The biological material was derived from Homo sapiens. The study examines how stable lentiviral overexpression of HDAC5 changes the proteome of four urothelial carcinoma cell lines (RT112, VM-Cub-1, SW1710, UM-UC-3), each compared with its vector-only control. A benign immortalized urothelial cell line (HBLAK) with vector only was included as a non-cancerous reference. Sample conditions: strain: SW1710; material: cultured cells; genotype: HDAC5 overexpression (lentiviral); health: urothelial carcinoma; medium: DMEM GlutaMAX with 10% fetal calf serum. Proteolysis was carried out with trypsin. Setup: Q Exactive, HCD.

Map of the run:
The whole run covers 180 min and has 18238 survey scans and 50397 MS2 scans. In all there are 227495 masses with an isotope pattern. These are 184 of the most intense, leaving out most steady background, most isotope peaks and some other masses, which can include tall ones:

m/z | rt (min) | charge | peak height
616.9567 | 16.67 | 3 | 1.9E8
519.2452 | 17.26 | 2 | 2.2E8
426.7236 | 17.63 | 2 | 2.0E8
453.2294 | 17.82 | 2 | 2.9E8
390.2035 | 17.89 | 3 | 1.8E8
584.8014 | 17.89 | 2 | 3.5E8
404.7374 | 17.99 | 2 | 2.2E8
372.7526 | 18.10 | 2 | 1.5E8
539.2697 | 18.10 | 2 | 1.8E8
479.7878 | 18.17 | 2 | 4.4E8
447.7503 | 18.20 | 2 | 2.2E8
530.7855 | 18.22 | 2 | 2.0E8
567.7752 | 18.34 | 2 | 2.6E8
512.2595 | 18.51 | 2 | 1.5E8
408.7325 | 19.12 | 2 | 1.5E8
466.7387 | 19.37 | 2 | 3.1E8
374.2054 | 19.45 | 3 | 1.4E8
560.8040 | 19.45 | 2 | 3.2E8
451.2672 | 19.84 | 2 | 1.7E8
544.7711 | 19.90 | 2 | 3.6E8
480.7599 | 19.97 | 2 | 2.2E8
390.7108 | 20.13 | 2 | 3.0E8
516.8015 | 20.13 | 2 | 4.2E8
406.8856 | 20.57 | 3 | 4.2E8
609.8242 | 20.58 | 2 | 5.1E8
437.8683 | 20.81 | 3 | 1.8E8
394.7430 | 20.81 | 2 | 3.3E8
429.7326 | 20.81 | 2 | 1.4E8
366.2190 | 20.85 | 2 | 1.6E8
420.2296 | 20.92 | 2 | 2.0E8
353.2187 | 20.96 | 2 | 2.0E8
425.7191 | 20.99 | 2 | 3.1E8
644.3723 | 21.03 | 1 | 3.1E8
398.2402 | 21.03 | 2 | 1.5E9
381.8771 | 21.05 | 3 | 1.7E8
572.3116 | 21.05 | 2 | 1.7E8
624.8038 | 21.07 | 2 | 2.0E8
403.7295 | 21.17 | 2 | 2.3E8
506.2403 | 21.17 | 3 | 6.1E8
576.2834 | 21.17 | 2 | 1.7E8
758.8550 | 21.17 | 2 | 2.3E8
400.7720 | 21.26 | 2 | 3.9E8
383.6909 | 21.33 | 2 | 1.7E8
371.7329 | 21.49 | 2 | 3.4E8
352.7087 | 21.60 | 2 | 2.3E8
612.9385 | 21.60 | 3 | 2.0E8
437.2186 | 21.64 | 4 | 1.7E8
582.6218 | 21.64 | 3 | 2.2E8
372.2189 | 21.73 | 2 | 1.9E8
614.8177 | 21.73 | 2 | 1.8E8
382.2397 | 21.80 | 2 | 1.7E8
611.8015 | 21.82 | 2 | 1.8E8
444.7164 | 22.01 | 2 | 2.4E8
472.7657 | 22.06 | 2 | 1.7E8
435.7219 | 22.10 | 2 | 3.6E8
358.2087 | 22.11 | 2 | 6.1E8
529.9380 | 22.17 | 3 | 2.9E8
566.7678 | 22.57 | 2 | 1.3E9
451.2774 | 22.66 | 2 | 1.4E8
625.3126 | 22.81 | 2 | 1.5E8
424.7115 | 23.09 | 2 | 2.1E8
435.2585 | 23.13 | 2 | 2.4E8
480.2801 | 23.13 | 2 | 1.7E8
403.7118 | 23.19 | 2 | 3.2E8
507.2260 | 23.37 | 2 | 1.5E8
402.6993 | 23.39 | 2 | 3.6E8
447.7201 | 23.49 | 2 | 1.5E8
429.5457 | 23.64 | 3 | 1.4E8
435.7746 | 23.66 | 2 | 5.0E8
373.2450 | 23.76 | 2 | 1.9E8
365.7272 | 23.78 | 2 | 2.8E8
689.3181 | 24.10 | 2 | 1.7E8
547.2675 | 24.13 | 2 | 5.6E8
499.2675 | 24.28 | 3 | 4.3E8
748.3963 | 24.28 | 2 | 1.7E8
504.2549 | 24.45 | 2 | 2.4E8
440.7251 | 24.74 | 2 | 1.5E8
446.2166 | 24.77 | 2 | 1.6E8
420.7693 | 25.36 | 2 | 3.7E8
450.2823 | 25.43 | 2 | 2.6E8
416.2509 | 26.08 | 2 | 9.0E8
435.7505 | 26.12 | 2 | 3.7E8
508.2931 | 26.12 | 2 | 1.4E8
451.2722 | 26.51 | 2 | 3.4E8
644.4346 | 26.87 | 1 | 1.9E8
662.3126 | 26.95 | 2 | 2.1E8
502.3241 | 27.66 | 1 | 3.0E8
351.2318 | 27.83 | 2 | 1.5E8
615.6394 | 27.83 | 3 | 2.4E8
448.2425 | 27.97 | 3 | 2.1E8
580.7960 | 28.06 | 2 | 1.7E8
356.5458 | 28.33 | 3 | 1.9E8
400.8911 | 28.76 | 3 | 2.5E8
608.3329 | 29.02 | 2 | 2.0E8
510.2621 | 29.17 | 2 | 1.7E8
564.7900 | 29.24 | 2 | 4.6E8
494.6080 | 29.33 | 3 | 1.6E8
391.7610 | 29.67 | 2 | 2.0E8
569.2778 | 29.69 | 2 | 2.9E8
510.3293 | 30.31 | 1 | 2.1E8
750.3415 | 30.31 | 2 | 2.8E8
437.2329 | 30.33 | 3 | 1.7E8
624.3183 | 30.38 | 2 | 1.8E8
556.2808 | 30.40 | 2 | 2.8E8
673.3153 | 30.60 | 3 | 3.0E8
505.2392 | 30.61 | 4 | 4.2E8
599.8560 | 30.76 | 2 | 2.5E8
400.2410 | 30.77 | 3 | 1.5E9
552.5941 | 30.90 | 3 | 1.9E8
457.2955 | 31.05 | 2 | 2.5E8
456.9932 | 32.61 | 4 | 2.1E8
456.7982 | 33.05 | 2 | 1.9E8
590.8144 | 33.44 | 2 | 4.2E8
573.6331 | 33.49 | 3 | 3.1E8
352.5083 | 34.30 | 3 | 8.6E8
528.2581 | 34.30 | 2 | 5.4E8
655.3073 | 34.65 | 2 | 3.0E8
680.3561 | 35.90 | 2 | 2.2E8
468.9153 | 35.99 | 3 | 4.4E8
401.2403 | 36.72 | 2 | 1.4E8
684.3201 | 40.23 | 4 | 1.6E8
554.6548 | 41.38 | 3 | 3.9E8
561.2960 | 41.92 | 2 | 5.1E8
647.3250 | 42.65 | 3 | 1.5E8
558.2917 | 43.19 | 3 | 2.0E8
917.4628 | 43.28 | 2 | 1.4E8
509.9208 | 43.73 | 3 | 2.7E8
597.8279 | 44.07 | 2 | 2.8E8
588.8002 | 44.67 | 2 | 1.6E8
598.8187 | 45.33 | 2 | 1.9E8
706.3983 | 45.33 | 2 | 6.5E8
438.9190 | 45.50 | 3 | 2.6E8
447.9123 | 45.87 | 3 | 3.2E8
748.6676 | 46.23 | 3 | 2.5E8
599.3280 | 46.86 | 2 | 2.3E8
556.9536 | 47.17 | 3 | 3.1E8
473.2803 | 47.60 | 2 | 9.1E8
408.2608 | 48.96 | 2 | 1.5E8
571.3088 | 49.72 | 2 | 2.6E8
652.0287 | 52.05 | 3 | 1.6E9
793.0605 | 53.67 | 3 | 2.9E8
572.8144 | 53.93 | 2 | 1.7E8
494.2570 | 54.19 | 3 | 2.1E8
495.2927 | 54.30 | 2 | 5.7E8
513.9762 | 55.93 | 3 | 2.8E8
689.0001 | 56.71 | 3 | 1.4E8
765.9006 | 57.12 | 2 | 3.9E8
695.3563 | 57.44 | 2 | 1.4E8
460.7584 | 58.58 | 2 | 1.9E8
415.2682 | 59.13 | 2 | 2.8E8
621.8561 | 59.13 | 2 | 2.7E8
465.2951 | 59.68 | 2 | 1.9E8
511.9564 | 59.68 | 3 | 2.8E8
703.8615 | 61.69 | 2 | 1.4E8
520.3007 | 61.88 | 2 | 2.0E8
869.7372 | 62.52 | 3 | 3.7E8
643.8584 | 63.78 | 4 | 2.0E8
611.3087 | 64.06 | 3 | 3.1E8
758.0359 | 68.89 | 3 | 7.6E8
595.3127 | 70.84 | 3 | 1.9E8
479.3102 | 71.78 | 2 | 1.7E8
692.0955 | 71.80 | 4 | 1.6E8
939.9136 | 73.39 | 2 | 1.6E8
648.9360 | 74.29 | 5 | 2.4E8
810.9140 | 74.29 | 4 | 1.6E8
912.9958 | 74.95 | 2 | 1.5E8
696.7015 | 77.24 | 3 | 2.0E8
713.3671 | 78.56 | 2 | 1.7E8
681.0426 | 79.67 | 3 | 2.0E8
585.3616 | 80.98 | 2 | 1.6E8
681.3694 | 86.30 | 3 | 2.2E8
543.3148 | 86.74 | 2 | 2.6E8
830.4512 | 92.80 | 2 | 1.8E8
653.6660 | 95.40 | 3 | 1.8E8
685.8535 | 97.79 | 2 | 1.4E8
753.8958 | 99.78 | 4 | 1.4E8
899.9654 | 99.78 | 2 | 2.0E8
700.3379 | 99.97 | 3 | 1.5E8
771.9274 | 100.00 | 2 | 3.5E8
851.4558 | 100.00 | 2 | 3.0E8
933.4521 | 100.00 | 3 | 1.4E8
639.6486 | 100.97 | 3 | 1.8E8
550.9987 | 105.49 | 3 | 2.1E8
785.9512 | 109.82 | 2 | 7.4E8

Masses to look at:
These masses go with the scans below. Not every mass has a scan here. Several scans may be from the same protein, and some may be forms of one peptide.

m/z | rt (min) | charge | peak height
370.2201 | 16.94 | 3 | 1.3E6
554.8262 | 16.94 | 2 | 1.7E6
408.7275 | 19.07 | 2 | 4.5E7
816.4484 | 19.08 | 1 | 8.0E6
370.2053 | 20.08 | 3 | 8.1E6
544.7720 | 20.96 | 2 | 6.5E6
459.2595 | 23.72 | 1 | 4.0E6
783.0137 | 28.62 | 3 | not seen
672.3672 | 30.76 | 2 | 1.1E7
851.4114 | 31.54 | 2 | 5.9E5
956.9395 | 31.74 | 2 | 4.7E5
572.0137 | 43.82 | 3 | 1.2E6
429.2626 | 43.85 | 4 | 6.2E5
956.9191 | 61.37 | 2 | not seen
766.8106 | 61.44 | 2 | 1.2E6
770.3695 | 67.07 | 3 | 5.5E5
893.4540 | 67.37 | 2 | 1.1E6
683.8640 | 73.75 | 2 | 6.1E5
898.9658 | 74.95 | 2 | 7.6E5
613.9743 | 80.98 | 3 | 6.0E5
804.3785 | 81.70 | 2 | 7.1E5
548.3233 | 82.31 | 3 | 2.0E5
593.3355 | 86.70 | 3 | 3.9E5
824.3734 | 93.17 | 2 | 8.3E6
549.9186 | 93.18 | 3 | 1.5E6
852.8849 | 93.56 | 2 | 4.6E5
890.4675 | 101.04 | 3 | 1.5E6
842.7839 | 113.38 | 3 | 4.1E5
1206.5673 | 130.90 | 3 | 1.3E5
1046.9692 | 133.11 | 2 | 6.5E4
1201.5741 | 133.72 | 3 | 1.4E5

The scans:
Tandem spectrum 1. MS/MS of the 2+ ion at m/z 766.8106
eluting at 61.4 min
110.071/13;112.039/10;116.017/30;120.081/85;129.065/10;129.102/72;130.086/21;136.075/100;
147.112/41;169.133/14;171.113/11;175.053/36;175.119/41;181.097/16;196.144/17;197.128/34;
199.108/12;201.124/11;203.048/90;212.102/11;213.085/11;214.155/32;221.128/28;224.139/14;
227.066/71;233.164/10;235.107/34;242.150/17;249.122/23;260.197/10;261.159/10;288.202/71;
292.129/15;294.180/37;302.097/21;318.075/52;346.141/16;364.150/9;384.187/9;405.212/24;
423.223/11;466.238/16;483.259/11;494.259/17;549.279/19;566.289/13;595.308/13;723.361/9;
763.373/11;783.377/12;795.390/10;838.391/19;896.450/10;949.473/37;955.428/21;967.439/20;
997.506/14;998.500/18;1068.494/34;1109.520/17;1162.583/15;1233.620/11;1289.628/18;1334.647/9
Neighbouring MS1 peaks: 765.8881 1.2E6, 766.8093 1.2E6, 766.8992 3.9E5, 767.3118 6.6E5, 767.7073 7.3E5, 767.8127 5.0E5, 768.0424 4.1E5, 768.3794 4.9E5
ID: (+42.01)-C(+57.02)DFTEDQTAEFK, probability 90%
Source protein: Myosin light polypeptide 6 (MYL6, P60660)
Identified fragments: imm. F (120.081) | y_1-H2O (129.102) | y_1-NH3 (130.086) | y_1 (147.112) | a_1 (175.053) | b_1 (203.048) | y_2 (294.180) | b_2 (318.075) | int(DFT-H2O) (346.141) | int(DFT) (364.150) | y_3-H2O (405.212) | y_3 (423.223) | y_4 (494.259) | y_5 (595.308) | y_6 (723.361) | y_7 (838.391) | y_8 (967.439) | y_9 (1068.494)

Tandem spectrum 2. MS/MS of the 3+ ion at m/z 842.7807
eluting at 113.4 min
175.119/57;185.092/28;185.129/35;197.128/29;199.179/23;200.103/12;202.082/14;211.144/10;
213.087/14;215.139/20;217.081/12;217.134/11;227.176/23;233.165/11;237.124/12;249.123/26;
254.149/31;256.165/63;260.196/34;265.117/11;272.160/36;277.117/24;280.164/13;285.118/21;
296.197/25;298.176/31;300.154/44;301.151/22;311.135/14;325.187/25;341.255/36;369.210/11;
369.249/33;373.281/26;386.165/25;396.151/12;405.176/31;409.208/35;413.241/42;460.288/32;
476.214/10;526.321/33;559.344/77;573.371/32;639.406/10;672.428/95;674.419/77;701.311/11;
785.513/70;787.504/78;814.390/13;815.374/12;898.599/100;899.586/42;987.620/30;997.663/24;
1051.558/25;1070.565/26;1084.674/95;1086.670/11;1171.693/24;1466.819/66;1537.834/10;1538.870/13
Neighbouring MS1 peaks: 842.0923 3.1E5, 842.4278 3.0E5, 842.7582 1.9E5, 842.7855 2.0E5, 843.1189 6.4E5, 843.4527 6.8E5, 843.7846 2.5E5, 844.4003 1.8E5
ID: no peptide assigned

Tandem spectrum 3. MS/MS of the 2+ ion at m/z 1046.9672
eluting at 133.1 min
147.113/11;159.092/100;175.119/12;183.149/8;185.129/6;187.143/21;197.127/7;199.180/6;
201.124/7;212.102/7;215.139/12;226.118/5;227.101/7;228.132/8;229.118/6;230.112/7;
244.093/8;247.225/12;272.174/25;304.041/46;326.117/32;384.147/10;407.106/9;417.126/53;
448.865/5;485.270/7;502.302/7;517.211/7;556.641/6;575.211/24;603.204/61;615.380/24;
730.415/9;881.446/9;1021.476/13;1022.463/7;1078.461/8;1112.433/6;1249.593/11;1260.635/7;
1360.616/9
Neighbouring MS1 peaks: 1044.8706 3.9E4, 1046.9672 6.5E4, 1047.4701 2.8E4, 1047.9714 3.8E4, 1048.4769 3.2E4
ID: C(+39.99)C(+57.02)LWIQDLC(+57.02)MDLQNLK, probability 90%
Source protein: Adenylosuccinate lyase (ADSL, P30566)
Identified fragments: y_1 (147.113) | imm. W (159.092) | int(DL-CO) (201.124) | int(NL) (228.132) | int(DL) (229.118) | int(QD) (244.093) | b_2 (304.041) | int(C(+57.02)MD) (407.106) | b_3 (417.126) | y_4-NH3 (485.270) | y_4 (502.302) | a_4 (575.211) | b_4 (603.204) | y_5 (615.380) | y_6 (730.415) | y_8 (1021.476) | y_10 (1249.593) | y_11-NH3 (1360.616)

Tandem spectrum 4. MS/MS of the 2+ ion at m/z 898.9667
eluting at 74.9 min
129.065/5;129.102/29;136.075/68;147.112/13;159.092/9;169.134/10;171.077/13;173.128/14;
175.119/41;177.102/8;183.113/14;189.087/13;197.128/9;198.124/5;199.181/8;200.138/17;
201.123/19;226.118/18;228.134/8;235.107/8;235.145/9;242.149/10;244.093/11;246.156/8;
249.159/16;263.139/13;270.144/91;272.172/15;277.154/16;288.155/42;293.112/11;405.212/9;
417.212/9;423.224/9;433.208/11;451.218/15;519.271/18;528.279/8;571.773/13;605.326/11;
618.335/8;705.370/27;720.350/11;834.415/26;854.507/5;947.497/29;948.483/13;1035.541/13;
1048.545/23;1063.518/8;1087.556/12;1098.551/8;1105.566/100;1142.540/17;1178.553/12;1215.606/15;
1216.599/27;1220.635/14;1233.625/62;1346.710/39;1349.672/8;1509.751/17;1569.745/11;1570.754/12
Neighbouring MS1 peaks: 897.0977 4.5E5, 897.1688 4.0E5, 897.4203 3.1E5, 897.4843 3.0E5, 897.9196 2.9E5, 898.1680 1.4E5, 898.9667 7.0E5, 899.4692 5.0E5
ID: STVYLQGTIESVC(+57.02)LAR, probability 99%
Source protein: Protein bicaudal C homolog 1 (BICC1, Q9H694)
Identified fragments: imm. Y (136.075) | b_2-H2O (171.077) | int(TV-CO) (173.128) | y_1 (175.119) | int(TV-H2O) (183.113) | b_2 (189.087) | int(TV) (201.123) | int(VY-CO) (235.145) | int(LQ) (242.149) | y_2 (246.156) | int(YL-CO) (249.159) | int(VY) (263.139) | b_3-H2O (270.144) | int(YL) (277.154) | b_3 (288.155) | int(YLQ) (405.212) | a_4 (423.224) | b_4-H2O (433.208) | b_4 (451.218) | y_4 (519.271) | y_5 (618.335) | y_6 (705.370) | y_7 (834.415) | y_8 (947.497) | y_9 (1048.545) | y_10-H2O (1087.556) | y_10 (1105.566) | y_11-H2O (1215.606) | y_11-NH3 (1216.599) | y_11 (1233.625) | y_12 (1346.710)

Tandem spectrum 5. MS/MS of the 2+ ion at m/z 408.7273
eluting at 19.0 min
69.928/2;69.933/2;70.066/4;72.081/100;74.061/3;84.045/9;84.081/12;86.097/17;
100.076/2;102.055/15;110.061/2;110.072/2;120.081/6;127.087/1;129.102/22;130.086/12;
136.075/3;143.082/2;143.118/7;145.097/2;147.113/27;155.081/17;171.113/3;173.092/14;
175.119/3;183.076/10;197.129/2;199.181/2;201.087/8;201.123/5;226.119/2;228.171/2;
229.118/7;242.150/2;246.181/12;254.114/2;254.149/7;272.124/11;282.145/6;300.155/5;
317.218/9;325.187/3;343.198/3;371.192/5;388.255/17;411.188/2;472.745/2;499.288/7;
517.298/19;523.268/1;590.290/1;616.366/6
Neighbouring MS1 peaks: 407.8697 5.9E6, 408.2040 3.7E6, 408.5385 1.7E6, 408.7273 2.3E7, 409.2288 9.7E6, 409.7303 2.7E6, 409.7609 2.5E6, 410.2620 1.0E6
ID: EAVEAAVK, probability 99%
Source protein: Nicotinamide N-methyltransferase (NNMT, P40261)
Identified fragments: imm. V (72.081) | imm. E-H2O (84.045) | imm. K-NH3 (84.081) | a_1 (102.055) | y_1-H2O (129.102) | y_1-NH3 (130.086) | int(AA) (143.082) | int(AV-CO) (143.118) | y_1 (147.113) | int(AV) (171.113) | a_2 (173.092) | b_2-H2O (183.076) | b_2 (201.087) | int(VE-CO) (201.123) | y_2-H2O (228.171) | int(VE) (229.118) | int(AAV) (242.150) | y_2 (246.181) | int(EAA-H2O) (254.114) | int(EAA) (272.124) | b_3-H2O (282.145) | b_3 (300.155) | y_3 (317.218) | int(AVEA) (371.192) | y_4 (388.255) | b_4-H2O (411.188) | y_5-H2O (499.288) | y_5 (517.298) | y_6 (616.366)

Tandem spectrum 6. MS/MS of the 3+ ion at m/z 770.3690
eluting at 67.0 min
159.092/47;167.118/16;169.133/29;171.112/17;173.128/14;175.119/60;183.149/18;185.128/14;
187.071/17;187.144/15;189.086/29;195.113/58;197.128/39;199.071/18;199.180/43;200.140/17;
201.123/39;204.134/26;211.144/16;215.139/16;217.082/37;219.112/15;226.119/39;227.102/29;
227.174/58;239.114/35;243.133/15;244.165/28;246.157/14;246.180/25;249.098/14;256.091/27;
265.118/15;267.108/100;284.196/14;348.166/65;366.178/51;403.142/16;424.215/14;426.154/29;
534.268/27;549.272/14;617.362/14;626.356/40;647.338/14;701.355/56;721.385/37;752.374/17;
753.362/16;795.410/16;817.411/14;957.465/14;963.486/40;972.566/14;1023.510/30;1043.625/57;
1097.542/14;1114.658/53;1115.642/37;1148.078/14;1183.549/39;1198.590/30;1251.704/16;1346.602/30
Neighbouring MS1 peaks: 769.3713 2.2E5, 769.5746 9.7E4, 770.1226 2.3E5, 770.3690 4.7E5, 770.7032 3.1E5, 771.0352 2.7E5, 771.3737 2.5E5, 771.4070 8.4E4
ID: HEVPAKSDVYC(+57.02)EVC(+57.02)EFLVK, probability 90%
Source protein: Prosaposin (PSAP, P07602)
Identified fragments: a_2 (239.114) | y_2 (246.180) | b_2-H2O (249.098) | b_2 (267.108) | b_3-H2O (348.166) | b_3 (366.178) | b_5 (534.268) | y_5-H2O (617.362) | y_6 (795.410) | b_9 (963.486) | y_8 (1023.510) | y_9 (1183.549) | y_10 (1346.602)

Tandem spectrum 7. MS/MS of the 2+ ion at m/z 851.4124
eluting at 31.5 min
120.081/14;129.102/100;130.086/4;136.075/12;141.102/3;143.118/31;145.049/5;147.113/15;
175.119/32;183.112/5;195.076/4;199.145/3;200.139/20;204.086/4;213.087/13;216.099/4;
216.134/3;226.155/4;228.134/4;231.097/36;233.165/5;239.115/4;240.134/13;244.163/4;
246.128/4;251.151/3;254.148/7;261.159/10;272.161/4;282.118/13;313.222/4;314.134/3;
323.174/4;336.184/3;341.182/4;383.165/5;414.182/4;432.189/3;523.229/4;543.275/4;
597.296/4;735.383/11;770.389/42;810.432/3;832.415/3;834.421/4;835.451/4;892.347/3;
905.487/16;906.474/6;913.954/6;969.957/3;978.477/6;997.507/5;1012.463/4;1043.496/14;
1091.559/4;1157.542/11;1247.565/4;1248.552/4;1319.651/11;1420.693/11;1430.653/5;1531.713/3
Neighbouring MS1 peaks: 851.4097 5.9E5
ID: SGHTNNWAVLVC(+57.02)TSR, probability 99%
Source protein: GPI-anchor transamidase (PIGK, Q92643)
Identified fragments: y_1 (175.119) | b_3 (282.118) | b_4 (383.165) | y_4 (523.229) | y_6 (735.383) | y_13-H2O²⁺ (770.389) | y_8 (905.487) | y_9 (1091.559) | y_11 (1319.651) | y_12 (1420.693)

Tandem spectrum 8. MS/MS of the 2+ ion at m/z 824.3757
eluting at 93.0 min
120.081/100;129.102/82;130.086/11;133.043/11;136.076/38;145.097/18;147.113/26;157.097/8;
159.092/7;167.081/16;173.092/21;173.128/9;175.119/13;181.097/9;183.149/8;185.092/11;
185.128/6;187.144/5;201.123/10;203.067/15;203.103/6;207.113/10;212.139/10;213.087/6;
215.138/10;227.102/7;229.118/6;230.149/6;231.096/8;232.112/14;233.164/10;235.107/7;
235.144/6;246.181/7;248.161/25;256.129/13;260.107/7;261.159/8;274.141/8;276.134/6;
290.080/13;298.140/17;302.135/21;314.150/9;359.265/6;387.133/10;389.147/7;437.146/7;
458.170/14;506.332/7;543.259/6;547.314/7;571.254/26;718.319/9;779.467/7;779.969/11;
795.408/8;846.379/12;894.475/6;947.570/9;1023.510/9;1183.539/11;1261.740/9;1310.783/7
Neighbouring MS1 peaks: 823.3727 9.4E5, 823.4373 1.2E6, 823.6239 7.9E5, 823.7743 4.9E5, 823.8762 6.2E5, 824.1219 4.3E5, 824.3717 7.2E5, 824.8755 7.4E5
Against scan 6, this peptide measures about 661.35 Da lighter. Shared peaks include scan 6's y_2, y_6, y_8 and y_9. Moved by the same mass: that scan's b_9 to 302.135 (b_3 here).
ID: SDVYC(+57.02)EVC(+57.02)EFLVK, probability 99%
Source protein: Prosaposin (PSAP, P07602)
Identified fragments: imm. F (120.081) | y_1-H2O (129.102) | y_1-NH3 (130.086) | imm. C(cam) (133.043) | imm. Y (136.076) | y_1 (147.113) | b_2 (203.067) | y_2 (246.181) | a_3 (274.141) | b_3 (302.135) | y_3 (359.265) | int(C(+57.02)EV) (389.147) | int(C(+57.02)EF) (437.146) | y_4 (506.332) | y_6 (795.408) | y_7 (894.475) | y_8 (1023.510) | y_9 (1183.539)

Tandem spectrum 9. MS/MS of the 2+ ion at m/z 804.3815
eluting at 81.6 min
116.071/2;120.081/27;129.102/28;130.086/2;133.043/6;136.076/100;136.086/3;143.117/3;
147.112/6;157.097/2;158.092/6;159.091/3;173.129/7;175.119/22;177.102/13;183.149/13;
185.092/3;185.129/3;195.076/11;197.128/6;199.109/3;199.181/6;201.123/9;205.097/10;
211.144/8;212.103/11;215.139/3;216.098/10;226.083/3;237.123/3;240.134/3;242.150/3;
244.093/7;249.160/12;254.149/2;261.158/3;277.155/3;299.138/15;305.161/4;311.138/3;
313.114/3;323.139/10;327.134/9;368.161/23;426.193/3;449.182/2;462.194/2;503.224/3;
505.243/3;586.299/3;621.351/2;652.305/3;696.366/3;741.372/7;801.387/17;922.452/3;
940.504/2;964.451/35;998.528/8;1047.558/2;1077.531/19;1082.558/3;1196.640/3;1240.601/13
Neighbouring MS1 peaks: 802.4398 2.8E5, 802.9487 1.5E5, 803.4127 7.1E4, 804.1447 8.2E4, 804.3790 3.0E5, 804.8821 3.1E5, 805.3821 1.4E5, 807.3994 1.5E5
ID: GFYYIYSQTYFR, probability 99%
Source protein: Tumor necrosis factor ligand superfamily member 10 (TNFSF10, P50591)
Identified fragments: imm. F (120.081) | imm. Y (136.076) | y_1-NH3 (158.092) | y_1 (175.119) | a_2 (177.102) | b_2 (205.097) | int(SQ) (216.098) | int(YI-CO) (249.160) | int(YI) (277.155) | int(YY-CO) (299.138) | y_2-NH3 (305.161) | int(FY) (311.138) | int(YY) (327.134) | b_3 (368.161) | y_4 (586.299) | y_6 (801.387) | y_7 (964.451) | y_8 (1077.531) | y_9 (1240.601)

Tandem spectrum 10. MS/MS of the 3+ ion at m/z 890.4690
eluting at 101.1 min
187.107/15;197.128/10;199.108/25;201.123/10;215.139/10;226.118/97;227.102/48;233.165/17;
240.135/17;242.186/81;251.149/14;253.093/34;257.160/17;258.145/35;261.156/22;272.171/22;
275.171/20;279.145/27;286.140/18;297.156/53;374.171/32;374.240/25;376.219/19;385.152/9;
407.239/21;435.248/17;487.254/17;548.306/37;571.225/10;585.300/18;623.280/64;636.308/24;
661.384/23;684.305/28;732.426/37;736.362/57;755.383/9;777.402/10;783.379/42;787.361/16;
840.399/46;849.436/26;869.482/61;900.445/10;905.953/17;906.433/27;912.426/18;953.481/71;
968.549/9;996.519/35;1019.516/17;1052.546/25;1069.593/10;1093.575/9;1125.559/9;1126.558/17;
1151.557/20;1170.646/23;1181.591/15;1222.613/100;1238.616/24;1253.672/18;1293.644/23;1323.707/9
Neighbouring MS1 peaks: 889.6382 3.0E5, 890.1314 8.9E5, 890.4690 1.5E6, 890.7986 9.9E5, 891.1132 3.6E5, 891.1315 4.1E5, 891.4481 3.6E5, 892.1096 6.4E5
ID: LQNIIDNQKYSVADIERINHER at M+1, probability 55%; else LLAGHVSVEYWTREGLAWQRAAR, probability 10%; else something else, probability 35%
Different peptides fit this precursor.
Source protein: Kinetochore protein NDC80 homolog (NDC80, O14777), if the peptide is right
Identified fragments for the leading candidate: b_15-H2O²⁺ (849.436) | y_7 (953.481) | y_9 (1181.591) | b_21-H2O²⁺ (1238.616)

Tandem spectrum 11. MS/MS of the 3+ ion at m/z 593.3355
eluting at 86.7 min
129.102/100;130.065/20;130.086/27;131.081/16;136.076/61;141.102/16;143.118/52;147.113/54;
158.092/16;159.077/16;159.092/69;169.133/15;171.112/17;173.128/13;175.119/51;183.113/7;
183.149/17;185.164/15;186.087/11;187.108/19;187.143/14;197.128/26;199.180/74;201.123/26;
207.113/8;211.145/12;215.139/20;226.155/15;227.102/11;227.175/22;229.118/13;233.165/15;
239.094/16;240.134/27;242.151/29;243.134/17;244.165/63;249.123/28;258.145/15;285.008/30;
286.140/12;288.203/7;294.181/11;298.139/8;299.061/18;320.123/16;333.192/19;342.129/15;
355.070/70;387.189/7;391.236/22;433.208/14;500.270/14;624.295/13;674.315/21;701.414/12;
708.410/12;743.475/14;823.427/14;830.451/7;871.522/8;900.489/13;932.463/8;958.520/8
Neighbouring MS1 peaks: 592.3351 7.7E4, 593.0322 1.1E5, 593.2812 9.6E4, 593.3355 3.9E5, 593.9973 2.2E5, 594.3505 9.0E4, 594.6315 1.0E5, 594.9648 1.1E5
ID: IIEKEIEVDGFLFPK at M+1, probability 80%; else something else, probability 20%
Identified fragments: y_1-H2O (129.102) | y_1-NH3 (130.086) | y_1 (147.113) | a_2 (199.180) | y_2-H2O (226.155) | b_2 (227.175) | y_2 (244.165) | y_3 (391.236) | y_6 (708.410) | y_7 (823.427)

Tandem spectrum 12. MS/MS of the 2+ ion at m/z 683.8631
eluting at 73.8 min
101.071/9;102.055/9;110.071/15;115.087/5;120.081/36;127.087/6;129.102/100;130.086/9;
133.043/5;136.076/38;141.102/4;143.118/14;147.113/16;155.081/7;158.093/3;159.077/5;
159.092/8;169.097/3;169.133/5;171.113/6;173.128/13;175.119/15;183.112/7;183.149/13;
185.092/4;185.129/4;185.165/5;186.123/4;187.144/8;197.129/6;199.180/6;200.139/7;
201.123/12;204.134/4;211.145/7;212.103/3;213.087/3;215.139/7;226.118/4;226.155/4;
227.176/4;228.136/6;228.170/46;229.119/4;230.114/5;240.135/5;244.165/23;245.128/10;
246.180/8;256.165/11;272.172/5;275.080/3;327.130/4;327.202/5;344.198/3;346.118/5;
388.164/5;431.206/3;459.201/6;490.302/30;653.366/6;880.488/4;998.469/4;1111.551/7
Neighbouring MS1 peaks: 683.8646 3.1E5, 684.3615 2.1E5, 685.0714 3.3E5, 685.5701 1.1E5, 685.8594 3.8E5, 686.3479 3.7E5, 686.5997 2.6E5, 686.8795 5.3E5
ID: (+57.02)-VVAC(+57.02)NLYPFVK, probability 75%; else something else, probability 25%
Source protein: Bifunctional purine biosynthesis protein ATIC (ATIC, P31939), if the peptide is right
Identified fragments: imm. F (120.081) | a_1 (129.102) | y_1-NH3 (130.086) | imm. C(cam) (133.043) | imm. Y (136.076) | int(VA-CO) (143.118) | y_1 (147.113) | int(VA) (171.113) | int(NL-CO) (200.139) | int(NL) (228.136) | a_2 (228.170) | int(PF) (245.128) | y_2 (246.180) | b_2 (256.165) | int(C(+57.02)N) (275.080) | b_3 (327.202) | int(PFV) (344.198) | int(AC(+57.02)N) (346.118) | int(C(+57.02)NL) (388.164) | int(AC(+57.02)NL) (459.201) | y_4 (490.302) | y_5 (653.366) | y_7 (880.488) | y_9 (1111.551)

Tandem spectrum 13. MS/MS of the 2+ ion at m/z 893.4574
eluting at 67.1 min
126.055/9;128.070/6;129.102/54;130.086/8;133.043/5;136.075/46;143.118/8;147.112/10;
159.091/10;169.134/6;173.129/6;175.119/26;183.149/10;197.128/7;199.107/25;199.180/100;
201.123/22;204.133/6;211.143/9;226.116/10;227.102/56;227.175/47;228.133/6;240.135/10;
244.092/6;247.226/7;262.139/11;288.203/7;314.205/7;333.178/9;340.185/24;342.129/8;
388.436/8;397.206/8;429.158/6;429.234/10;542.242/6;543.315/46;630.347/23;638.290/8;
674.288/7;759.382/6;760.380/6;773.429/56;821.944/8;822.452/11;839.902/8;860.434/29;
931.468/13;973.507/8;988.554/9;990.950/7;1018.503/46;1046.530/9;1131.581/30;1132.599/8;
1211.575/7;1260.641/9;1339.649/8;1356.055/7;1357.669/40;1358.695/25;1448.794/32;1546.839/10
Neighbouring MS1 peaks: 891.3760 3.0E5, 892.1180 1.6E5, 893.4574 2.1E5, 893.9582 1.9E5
ID: LLSDPELSATESPLADK, probability 99%
Source protein: Protein bicaudal C homolog 1 (BICC1, Q9H694)
Identified fragments: y_1-H2O (129.102) | y_1-NH3 (130.086) | y_1 (147.112) | int(LS-CO) (173.129) | int(PL-CO) (183.149) | int(PE-CO) (199.107) | a_2 (199.180) | int(LS) (201.123) | int(PL) (211.143) | int(PE) (227.102) | b_2 (227.175) | y_2 (262.139) | b_3 (314.205) | y_3 (333.178) | int(PEL) (340.185) | int(DPE) (342.129) | int(PLAD) (397.206) | int(SDPE) (429.158) | b_4 (429.234) | y_5 (543.315) | y_6 (630.347) | y_7 (759.382) | y_8 (860.434) | y_9 (931.468) | y_10 (1018.503) | y_11 (1131.581) | y_12 (1260.641) | y_13-H2O (1339.649) | y_13 (1357.669)

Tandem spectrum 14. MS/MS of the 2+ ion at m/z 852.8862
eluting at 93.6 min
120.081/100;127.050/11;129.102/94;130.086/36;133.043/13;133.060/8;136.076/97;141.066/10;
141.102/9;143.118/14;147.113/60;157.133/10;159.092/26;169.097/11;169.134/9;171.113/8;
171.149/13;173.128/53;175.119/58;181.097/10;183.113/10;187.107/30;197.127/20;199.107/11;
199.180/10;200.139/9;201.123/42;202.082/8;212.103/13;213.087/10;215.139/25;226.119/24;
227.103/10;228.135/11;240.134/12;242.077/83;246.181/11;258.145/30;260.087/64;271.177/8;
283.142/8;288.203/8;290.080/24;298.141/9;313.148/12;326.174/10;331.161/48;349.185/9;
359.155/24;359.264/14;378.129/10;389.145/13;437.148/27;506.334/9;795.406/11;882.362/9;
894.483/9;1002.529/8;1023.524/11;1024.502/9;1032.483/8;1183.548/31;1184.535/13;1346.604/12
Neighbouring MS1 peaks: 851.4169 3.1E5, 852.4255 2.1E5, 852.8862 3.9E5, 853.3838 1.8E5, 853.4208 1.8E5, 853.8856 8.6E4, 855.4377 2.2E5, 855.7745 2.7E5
Relative to scan 8, the neutral mass is about 57.02 Da heavier. Shared peaks include scan 8's y_1, y_2, y_3, y_4, y_6, y_7, y_8 and y_9. Shifted by that mass: scan 8's b_2 to 260.087, b_3 to 359.155.
ID: (+57.02)-SDVYC(+57.02)EVC(+57.02)EFLVK, probability 75%; else something else, probability 25%
Source protein: Prosaposin (PSAP, P07602), if the peptide is right
Identified fragments: imm. F (120.081) | y_1-H2O (129.102) | y_1-NH3 (130.086) | imm. C(cam) (133.043) | imm. Y (136.076) | y_1 (147.113) | b_2-H2O (242.077) | y_2 (246.181) | b_2 (260.087) | int(C(+57.02)E) (290.080) | a_3 (331.161) | b_3 (359.155) | y_3 (359.264) | int(C(+57.02)EF) (437.148) | y_4 (506.334) | y_6 (795.406) | y_7 (894.483) | y_8 (1023.524) | y_9 (1183.548) | y_10 (1346.604)

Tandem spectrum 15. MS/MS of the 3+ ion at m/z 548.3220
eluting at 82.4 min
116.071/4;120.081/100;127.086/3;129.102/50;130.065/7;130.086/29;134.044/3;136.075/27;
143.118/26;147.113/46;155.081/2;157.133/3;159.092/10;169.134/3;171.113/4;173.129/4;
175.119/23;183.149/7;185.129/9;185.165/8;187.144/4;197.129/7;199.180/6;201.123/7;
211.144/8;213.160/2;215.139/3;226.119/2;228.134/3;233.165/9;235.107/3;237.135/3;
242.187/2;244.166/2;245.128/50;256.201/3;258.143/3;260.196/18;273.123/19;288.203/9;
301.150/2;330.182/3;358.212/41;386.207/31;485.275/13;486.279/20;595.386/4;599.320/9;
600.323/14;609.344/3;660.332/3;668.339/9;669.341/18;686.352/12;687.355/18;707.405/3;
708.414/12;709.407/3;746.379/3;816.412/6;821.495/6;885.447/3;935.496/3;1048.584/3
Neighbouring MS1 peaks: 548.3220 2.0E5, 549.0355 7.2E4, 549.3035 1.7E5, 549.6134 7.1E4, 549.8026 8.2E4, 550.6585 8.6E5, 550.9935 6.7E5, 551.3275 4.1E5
ID: (+57.02)-ILTPIIFKEENLR, probability 35%; else something else, probability 65%
Source protein: Small ribosomal subunit protein mS22 (MRPS22, P82650), if the peptide is right
Identified fragments: imm. F (120.081) | a_1 (143.118) | b_1 (171.113) | y_1 (175.119) | a_2 (256.201) | y_2 (288.203) | y_6-NH3²⁺ (386.207) | b_5 (595.386) | y_5 (660.332) | y_7 (935.496) | y_8 (1048.584)

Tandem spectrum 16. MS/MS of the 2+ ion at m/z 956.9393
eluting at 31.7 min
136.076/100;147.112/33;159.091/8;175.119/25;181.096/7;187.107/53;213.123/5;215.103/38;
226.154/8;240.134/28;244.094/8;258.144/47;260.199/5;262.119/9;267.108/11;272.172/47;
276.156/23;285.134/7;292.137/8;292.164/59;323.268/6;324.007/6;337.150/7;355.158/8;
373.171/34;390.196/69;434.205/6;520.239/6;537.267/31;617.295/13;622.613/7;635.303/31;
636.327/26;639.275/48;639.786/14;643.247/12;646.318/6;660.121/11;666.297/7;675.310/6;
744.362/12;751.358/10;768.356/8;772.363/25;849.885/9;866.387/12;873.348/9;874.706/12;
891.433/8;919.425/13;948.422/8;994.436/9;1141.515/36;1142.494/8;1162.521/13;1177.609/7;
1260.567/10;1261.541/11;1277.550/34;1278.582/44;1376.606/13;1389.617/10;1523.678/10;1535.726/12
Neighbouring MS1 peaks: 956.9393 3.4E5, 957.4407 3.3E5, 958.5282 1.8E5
ID: DVYKEHFQDDVFNEK, probability 99%
Source protein: Nicotinamide phosphoribosyltransferase (NAMPT, P43490)
Identified fragments: imm. Y (136.076) | y_1 (147.112) | a_2 (187.107) | b_2 (215.103) | int(QD) (244.094) | y_2-H2O (258.144) | int(FN) (262.119) | int(EH) (267.108) | y_2 (276.156) | int(HF) (285.134) | int(YK) (292.164) | y_3-NH3 (373.171) | y_3 (390.196) | y_4-NH3 (520.239) | y_4 (537.267) | b_5-H2O (617.295) | b_5 (635.303) | y_5 (636.327) | b_10²⁺ (639.275) | y_10²⁺ (639.786) | a_6 (744.362) | y_6 (751.358) | y_12²⁺ (768.356) | b_6 (772.363) | y_13²⁺ (849.885) | y_7 (866.387) | a_7 (891.433) | b_7 (919.425) | precursor-NH3²⁺ (948.422) | y_8 (994.436) | y_9 (1141.515) | b_9 (1162.521) | y_10-H2O (1260.567) | y_10-NH3 (1261.541) | b_10 (1277.550) | y_10 (1278.582) | b_11 (1376.606) | y_11-H2O (1389.617) | b_12 (1523.678) | y_12 (1535.726)

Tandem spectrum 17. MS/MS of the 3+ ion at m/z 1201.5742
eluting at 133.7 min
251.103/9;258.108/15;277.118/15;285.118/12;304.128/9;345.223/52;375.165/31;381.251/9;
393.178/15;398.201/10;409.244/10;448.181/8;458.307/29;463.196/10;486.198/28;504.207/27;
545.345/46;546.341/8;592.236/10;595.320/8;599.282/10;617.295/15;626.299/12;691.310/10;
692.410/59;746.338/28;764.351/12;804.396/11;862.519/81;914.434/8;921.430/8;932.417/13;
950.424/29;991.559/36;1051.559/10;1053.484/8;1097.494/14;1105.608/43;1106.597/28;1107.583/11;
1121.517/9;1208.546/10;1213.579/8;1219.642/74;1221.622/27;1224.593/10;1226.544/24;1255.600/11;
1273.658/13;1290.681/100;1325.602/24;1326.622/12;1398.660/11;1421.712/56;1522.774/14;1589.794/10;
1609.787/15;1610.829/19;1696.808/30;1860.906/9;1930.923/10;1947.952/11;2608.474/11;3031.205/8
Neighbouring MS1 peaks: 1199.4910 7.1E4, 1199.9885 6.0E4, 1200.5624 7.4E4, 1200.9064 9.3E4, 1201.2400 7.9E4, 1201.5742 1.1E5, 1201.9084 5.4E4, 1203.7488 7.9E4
ID: EAGYTIEWFEVISQSYSSTMANNEGLFSLVAR at M+3, probability 95%
Source protein: Nicotinamide N-methyltransferase (NNMT, P40261)
Identified fragments: int(SY) (251.103) | b_3 (258.108) | int(FE) (277.118) | y_3 (345.223) | int(AGYT) (393.178) | y_4 (458.307) | int(EWF) (463.196) | b_5-H2O (504.207) | y_5 (545.345) | int(EWFE) (592.236) | b_6-H2O (617.295) | y_6 (692.410) | b_7-H2O (746.338) | b_7 (764.351) | y_8 (862.519) | y_17-H2O²⁺ (921.430) | b_8-H2O (932.417) | b_8 (950.424) | y_9 (991.559) | b_9 (1097.494) | y_10 (1105.608) | b_10-H2O (1208.546) | y_11 (1219.642) | b_10 (1226.544) | y_12-NH3 (1273.658) | y_12 (1290.681) | b_11 (1325.602) | y_13 (1421.712) | y_14 (1522.774) | y_15 (1609.787) | y_16 (1696.808)

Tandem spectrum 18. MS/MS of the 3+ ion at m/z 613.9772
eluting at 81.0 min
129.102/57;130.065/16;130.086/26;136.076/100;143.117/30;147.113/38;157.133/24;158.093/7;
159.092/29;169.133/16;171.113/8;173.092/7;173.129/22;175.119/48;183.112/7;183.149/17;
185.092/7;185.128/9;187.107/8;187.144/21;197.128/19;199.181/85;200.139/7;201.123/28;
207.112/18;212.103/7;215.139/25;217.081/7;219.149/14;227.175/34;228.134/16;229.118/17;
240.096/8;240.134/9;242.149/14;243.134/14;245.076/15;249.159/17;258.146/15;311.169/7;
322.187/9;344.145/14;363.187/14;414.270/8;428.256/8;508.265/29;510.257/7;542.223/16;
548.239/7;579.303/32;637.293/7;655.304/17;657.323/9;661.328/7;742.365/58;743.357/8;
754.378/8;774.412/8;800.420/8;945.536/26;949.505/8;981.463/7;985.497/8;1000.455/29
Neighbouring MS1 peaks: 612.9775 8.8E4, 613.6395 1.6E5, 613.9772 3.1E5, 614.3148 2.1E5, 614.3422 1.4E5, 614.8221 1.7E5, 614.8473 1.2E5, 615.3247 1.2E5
ID: SDTHTLVTSGVYAWFR, probability 90%
Source protein: Protein-S-isoprenylcysteine O-methyltransferase (ICMT, O60725)
Identified fragments: imm. Y (136.076) | y_1-NH3 (158.093) | imm. W (159.092) | y_1 (175.119) | y_2 (322.187) | y_3 (508.265) | b_5 (542.223) | y_4 (579.303) | b_6-H2O (637.293) | b_6 (655.304) | y_5 (742.365) | b_7 (754.378) | b_10-H2O (981.463) | y_8 (985.497)

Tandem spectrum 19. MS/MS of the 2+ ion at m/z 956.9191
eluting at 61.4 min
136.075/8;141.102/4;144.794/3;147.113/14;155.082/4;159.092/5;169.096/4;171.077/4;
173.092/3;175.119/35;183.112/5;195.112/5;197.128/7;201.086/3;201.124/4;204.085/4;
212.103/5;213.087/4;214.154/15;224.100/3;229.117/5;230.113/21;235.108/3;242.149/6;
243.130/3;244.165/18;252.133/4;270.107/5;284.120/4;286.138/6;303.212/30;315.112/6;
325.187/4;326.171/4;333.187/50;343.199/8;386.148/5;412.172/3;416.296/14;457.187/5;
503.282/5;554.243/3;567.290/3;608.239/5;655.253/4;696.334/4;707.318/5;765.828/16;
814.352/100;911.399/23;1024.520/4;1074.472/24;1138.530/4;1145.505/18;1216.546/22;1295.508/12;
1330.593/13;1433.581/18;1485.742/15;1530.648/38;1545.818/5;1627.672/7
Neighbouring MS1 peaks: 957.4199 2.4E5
ID: GDIPPGC(+57.02)AAYGFVC(+57.02)DGTR, probability 99%
Source protein: Host cell factor 1 (HCFC1, P51610)
Identified fragments: imm. Y (136.075) | int(PG) (155.082) | y_1 (175.119) | int(PP) (195.112) | int(DI-CO) (201.124) | int(DI) (229.117) | int(AY) (235.108) | int(PPG) (252.133) | b_3 (286.138) | int(PGC(+57.02)) (315.112) | int(DIP) (326.171) | y_3 (333.187) | int(PGC(+57.02)A) (386.148) | int(PGC(+57.02)AA) (457.187) | y_5 (608.239) | y_6 (707.318) | y_14²⁺ (765.828) | y_15²⁺ (814.352) | y_8 (911.399) | y_9 (1074.472) | y_10 (1145.505) | y_11 (1216.546) | y_13 (1433.581) | y_14 (1530.648) | y_15 (1627.672)

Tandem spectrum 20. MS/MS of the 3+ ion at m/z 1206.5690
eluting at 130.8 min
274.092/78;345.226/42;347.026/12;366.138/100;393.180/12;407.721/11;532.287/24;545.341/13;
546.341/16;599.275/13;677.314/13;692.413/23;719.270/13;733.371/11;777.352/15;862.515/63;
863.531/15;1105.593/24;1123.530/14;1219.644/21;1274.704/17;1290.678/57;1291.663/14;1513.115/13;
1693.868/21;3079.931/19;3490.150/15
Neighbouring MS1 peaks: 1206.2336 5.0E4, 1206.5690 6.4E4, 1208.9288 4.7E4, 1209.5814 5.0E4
ID: EAGYTIEWFEVISQSYSSTM(+15.99)ANNEGLFSLVAR at M+2, probability 50%; else EAGYTIEWFEVISQ(+0.98)SYSSTM(+15.99)ANNEGLFSLVAR at M+1, probability 5%; else something else, probability 45%
Either deamidation, or the instrument picked a heavier isotope.
Source protein: Nicotinamide N-methyltransferase (NNMT, P40261), if the peptide is right
Identified fragments for the leading candidate: y_3 (345.226) | int(AGYT) (393.180) | y_5 (545.341) | y_5+i (546.341) | y_6 (692.413) | y_8 (862.515) | y_10 (1105.593) | y_11 (1219.644) | y_12 (1290.678)

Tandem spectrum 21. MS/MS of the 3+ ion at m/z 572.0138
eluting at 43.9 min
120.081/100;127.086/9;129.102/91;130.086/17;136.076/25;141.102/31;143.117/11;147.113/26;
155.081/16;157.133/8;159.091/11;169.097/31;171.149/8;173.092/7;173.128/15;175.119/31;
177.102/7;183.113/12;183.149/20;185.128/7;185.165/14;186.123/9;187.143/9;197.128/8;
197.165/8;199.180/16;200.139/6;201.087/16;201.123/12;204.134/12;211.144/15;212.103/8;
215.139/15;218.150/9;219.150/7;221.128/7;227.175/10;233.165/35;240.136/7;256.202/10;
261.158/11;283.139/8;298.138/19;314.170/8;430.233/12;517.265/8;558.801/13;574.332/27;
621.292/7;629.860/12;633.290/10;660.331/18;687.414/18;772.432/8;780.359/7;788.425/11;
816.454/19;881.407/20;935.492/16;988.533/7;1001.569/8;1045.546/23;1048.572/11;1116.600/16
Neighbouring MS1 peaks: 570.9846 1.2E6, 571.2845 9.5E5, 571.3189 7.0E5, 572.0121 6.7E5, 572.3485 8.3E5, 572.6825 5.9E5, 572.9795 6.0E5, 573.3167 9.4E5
ID: KILTPIIFKEENLR, probability 90%
Source protein: Small ribosomal subunit protein mS22 (MRPS22, P82650)
Identified fragments: imm. F (120.081) | y_1 (175.119) | y_10²⁺ (629.860) | y_5 (660.331) | y_6 (788.425) | y_7 (935.492) | y_8 (1048.572)

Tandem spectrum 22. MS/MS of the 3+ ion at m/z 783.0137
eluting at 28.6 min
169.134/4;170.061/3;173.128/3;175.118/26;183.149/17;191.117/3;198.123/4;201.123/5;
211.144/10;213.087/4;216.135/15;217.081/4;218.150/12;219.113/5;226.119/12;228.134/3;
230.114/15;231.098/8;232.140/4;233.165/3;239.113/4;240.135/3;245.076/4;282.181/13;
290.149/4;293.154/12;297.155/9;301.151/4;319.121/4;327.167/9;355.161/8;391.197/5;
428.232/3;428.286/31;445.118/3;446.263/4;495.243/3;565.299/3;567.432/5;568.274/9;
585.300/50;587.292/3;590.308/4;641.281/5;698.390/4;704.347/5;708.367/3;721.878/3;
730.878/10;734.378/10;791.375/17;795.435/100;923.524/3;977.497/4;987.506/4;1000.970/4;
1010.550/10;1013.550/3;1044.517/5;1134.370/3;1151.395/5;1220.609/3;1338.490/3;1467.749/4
ID: WC(+57.02)DKSDEDDWSKPLPPSER, probability 99%
Source protein: ATP-dependent RNA helicase DDX3X (DDX3X, O00571)
Identified fragments: y_1 (175.118) | int(PL-CO) (183.149) | int(KS-H2O) (198.123) | int(PL) (211.144) | int(KS) (216.135) | int(SE) (217.081) | int(DE) (245.076) | y_5²⁺ (293.154) | a_2 (319.121) | y_3 (391.197) | y_5-NH3 (568.274) | y_5 (585.300) | y_10-NH3²⁺ (590.308) | y_6 (698.390) | y_7 (795.435) | y_8 (923.524) | y_17²⁺ (1000.970) | y_9 (1010.550) | b_9-NH3 (1134.370) | b_9 (1151.395)

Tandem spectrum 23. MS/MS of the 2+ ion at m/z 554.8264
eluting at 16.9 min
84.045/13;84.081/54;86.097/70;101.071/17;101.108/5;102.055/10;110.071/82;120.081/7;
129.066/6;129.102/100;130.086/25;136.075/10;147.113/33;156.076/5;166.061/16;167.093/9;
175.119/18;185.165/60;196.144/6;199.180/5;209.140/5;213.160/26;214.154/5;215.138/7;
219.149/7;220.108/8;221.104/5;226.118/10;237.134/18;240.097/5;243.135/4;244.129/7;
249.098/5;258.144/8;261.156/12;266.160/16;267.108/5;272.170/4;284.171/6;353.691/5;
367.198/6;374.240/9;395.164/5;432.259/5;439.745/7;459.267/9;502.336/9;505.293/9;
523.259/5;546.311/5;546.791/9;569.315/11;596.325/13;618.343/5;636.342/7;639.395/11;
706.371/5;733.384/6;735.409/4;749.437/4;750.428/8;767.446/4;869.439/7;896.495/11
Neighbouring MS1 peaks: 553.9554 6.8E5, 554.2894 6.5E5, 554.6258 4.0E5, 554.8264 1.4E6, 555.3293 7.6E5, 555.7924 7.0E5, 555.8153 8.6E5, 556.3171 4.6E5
ID: VLEQHKLNK, probability 99%
Source protein: Moesin (MSN, P26038)
Identified fragments: imm. E-H2O (84.045) | imm. K-NH3 (84.081) | imm. L/I (86.097) | imm. Q (101.071) | imm. K (101.108) | imm. E (102.055) | imm. H (110.071) | y_1-H2O (129.102) | y_1-NH3 (130.086) | y_1 (147.113) | a_2 (185.165) | b_2 (213.160) | int(LE-CO) (215.138) | int(LE) (243.135) | y_2-NH3 (244.129) | y_2 (261.156) | int(HK) (266.160) | y_3 (374.240) | int(EQH) (395.164) | y_7-H2O²⁺ (439.745) | y_4 (502.336) | y_8²⁺ (505.293) | int(EQHK) (523.259) | precursor-NH3²⁺ (546.311) | y_5 (639.395) | b_6 (735.409) | y_6-NH3 (750.428) | y_6 (767.446) | y_7 (896.495)

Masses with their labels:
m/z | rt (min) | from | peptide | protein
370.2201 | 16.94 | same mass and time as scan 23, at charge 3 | VLEQHKLNK | MSN
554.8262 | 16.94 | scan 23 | VLEQHKLNK | MSN
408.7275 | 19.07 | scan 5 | EAVEAAVK | NNMT
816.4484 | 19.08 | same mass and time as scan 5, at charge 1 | EAVEAAVK | NNMT
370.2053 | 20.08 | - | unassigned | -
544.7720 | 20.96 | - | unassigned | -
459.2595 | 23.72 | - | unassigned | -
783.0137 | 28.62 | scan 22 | WC(+57.02)DKSDEDDWSKPLPPSER | DDX3X
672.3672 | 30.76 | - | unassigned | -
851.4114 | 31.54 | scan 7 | SGHTNNWAVLVC(+57.02)TSR | PIGK
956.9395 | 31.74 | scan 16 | DVYKEHFQDDVFNEK | NAMPT
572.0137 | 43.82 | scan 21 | KILTPIIFKEENLR | MRPS22
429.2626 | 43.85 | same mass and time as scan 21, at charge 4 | KILTPIIFKEENLR | MRPS22
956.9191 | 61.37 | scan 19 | GDIPPGC(+57.02)AAYGFVC(+57.02)DGTR | HCFC1
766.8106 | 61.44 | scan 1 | (+42.01)-C(+57.02)DFTEDQTAEFK | MYL6
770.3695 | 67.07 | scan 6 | HEVPAKSDVYC(+57.02)EVC(+57.02)EFLVK | PSAP
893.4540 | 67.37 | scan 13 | LLSDPELSATESPLADK | BICC1
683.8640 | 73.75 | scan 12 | (+57.02)-VVAC(+57.02)NLYPFVK (uncertain) | ATIC, if the peptide is right
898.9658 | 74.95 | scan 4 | STVYLQGTIESVC(+57.02)LAR | BICC1
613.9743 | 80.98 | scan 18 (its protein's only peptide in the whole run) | SDTHTLVTSGVYAWFR | ICMT (rests on one peptide)
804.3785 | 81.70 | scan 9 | GFYYIYSQTYFR | TNFSF10
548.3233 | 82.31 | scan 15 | (+57.02)-ILTPIIFKEENLR (only a guess) | MRPS22, if the peptide is right
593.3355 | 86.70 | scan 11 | IIEKEIEVDGFLFPK at M+1 (uncertain) | -
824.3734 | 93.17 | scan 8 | SDVYC(+57.02)EVC(+57.02)EFLVK | PSAP
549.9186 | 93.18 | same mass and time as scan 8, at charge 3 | SDVYC(+57.02)EVC(+57.02)EFLVK | PSAP
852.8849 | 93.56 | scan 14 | (+57.02)-SDVYC(+57.02)EVC(+57.02)EFLVK (uncertain) | PSAP, if the peptide is right
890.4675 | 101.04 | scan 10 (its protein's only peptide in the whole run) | LQNIIDNQKYSVADIERINHER at M+1 (uncertain) | NDC80, if the peptide is right (rests on one peptide)
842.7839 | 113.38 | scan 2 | unassigned | -
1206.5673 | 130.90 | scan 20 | EAGYTIEWFEVISQSYSSTM(+15.99)ANNEGLFSLVAR at M+2 (uncertain) | NNMT, if the peptide is right
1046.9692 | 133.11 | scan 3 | C(+39.99)C(+57.02)LWIQDLC(+57.02)MDLQNLK | ADSL
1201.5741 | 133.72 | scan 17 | EAGYTIEWFEVISQSYSSTMANNEGLFSLVAR at M+3 | NNMT

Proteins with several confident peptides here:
- Scans 4 and 13: 2 peptides of Protein bicaudal C homolog 1 (BICC1, Q9H694). These scans cover residues 330-345 and 677-693 of its 974 residues.
- Scans 5 and 17: 2 peptides of Nicotinamide N-methyltransferase (NNMT, P40261). These scans cover residues 219-258 of its 264 residues. Scan 20 may belong here too.
- Scans 6 and 8: 2 peptides of Prosaposin (PSAP, P07602). These scans cover residues 305-323 of its 524 residues. Scan 14 may belong here too.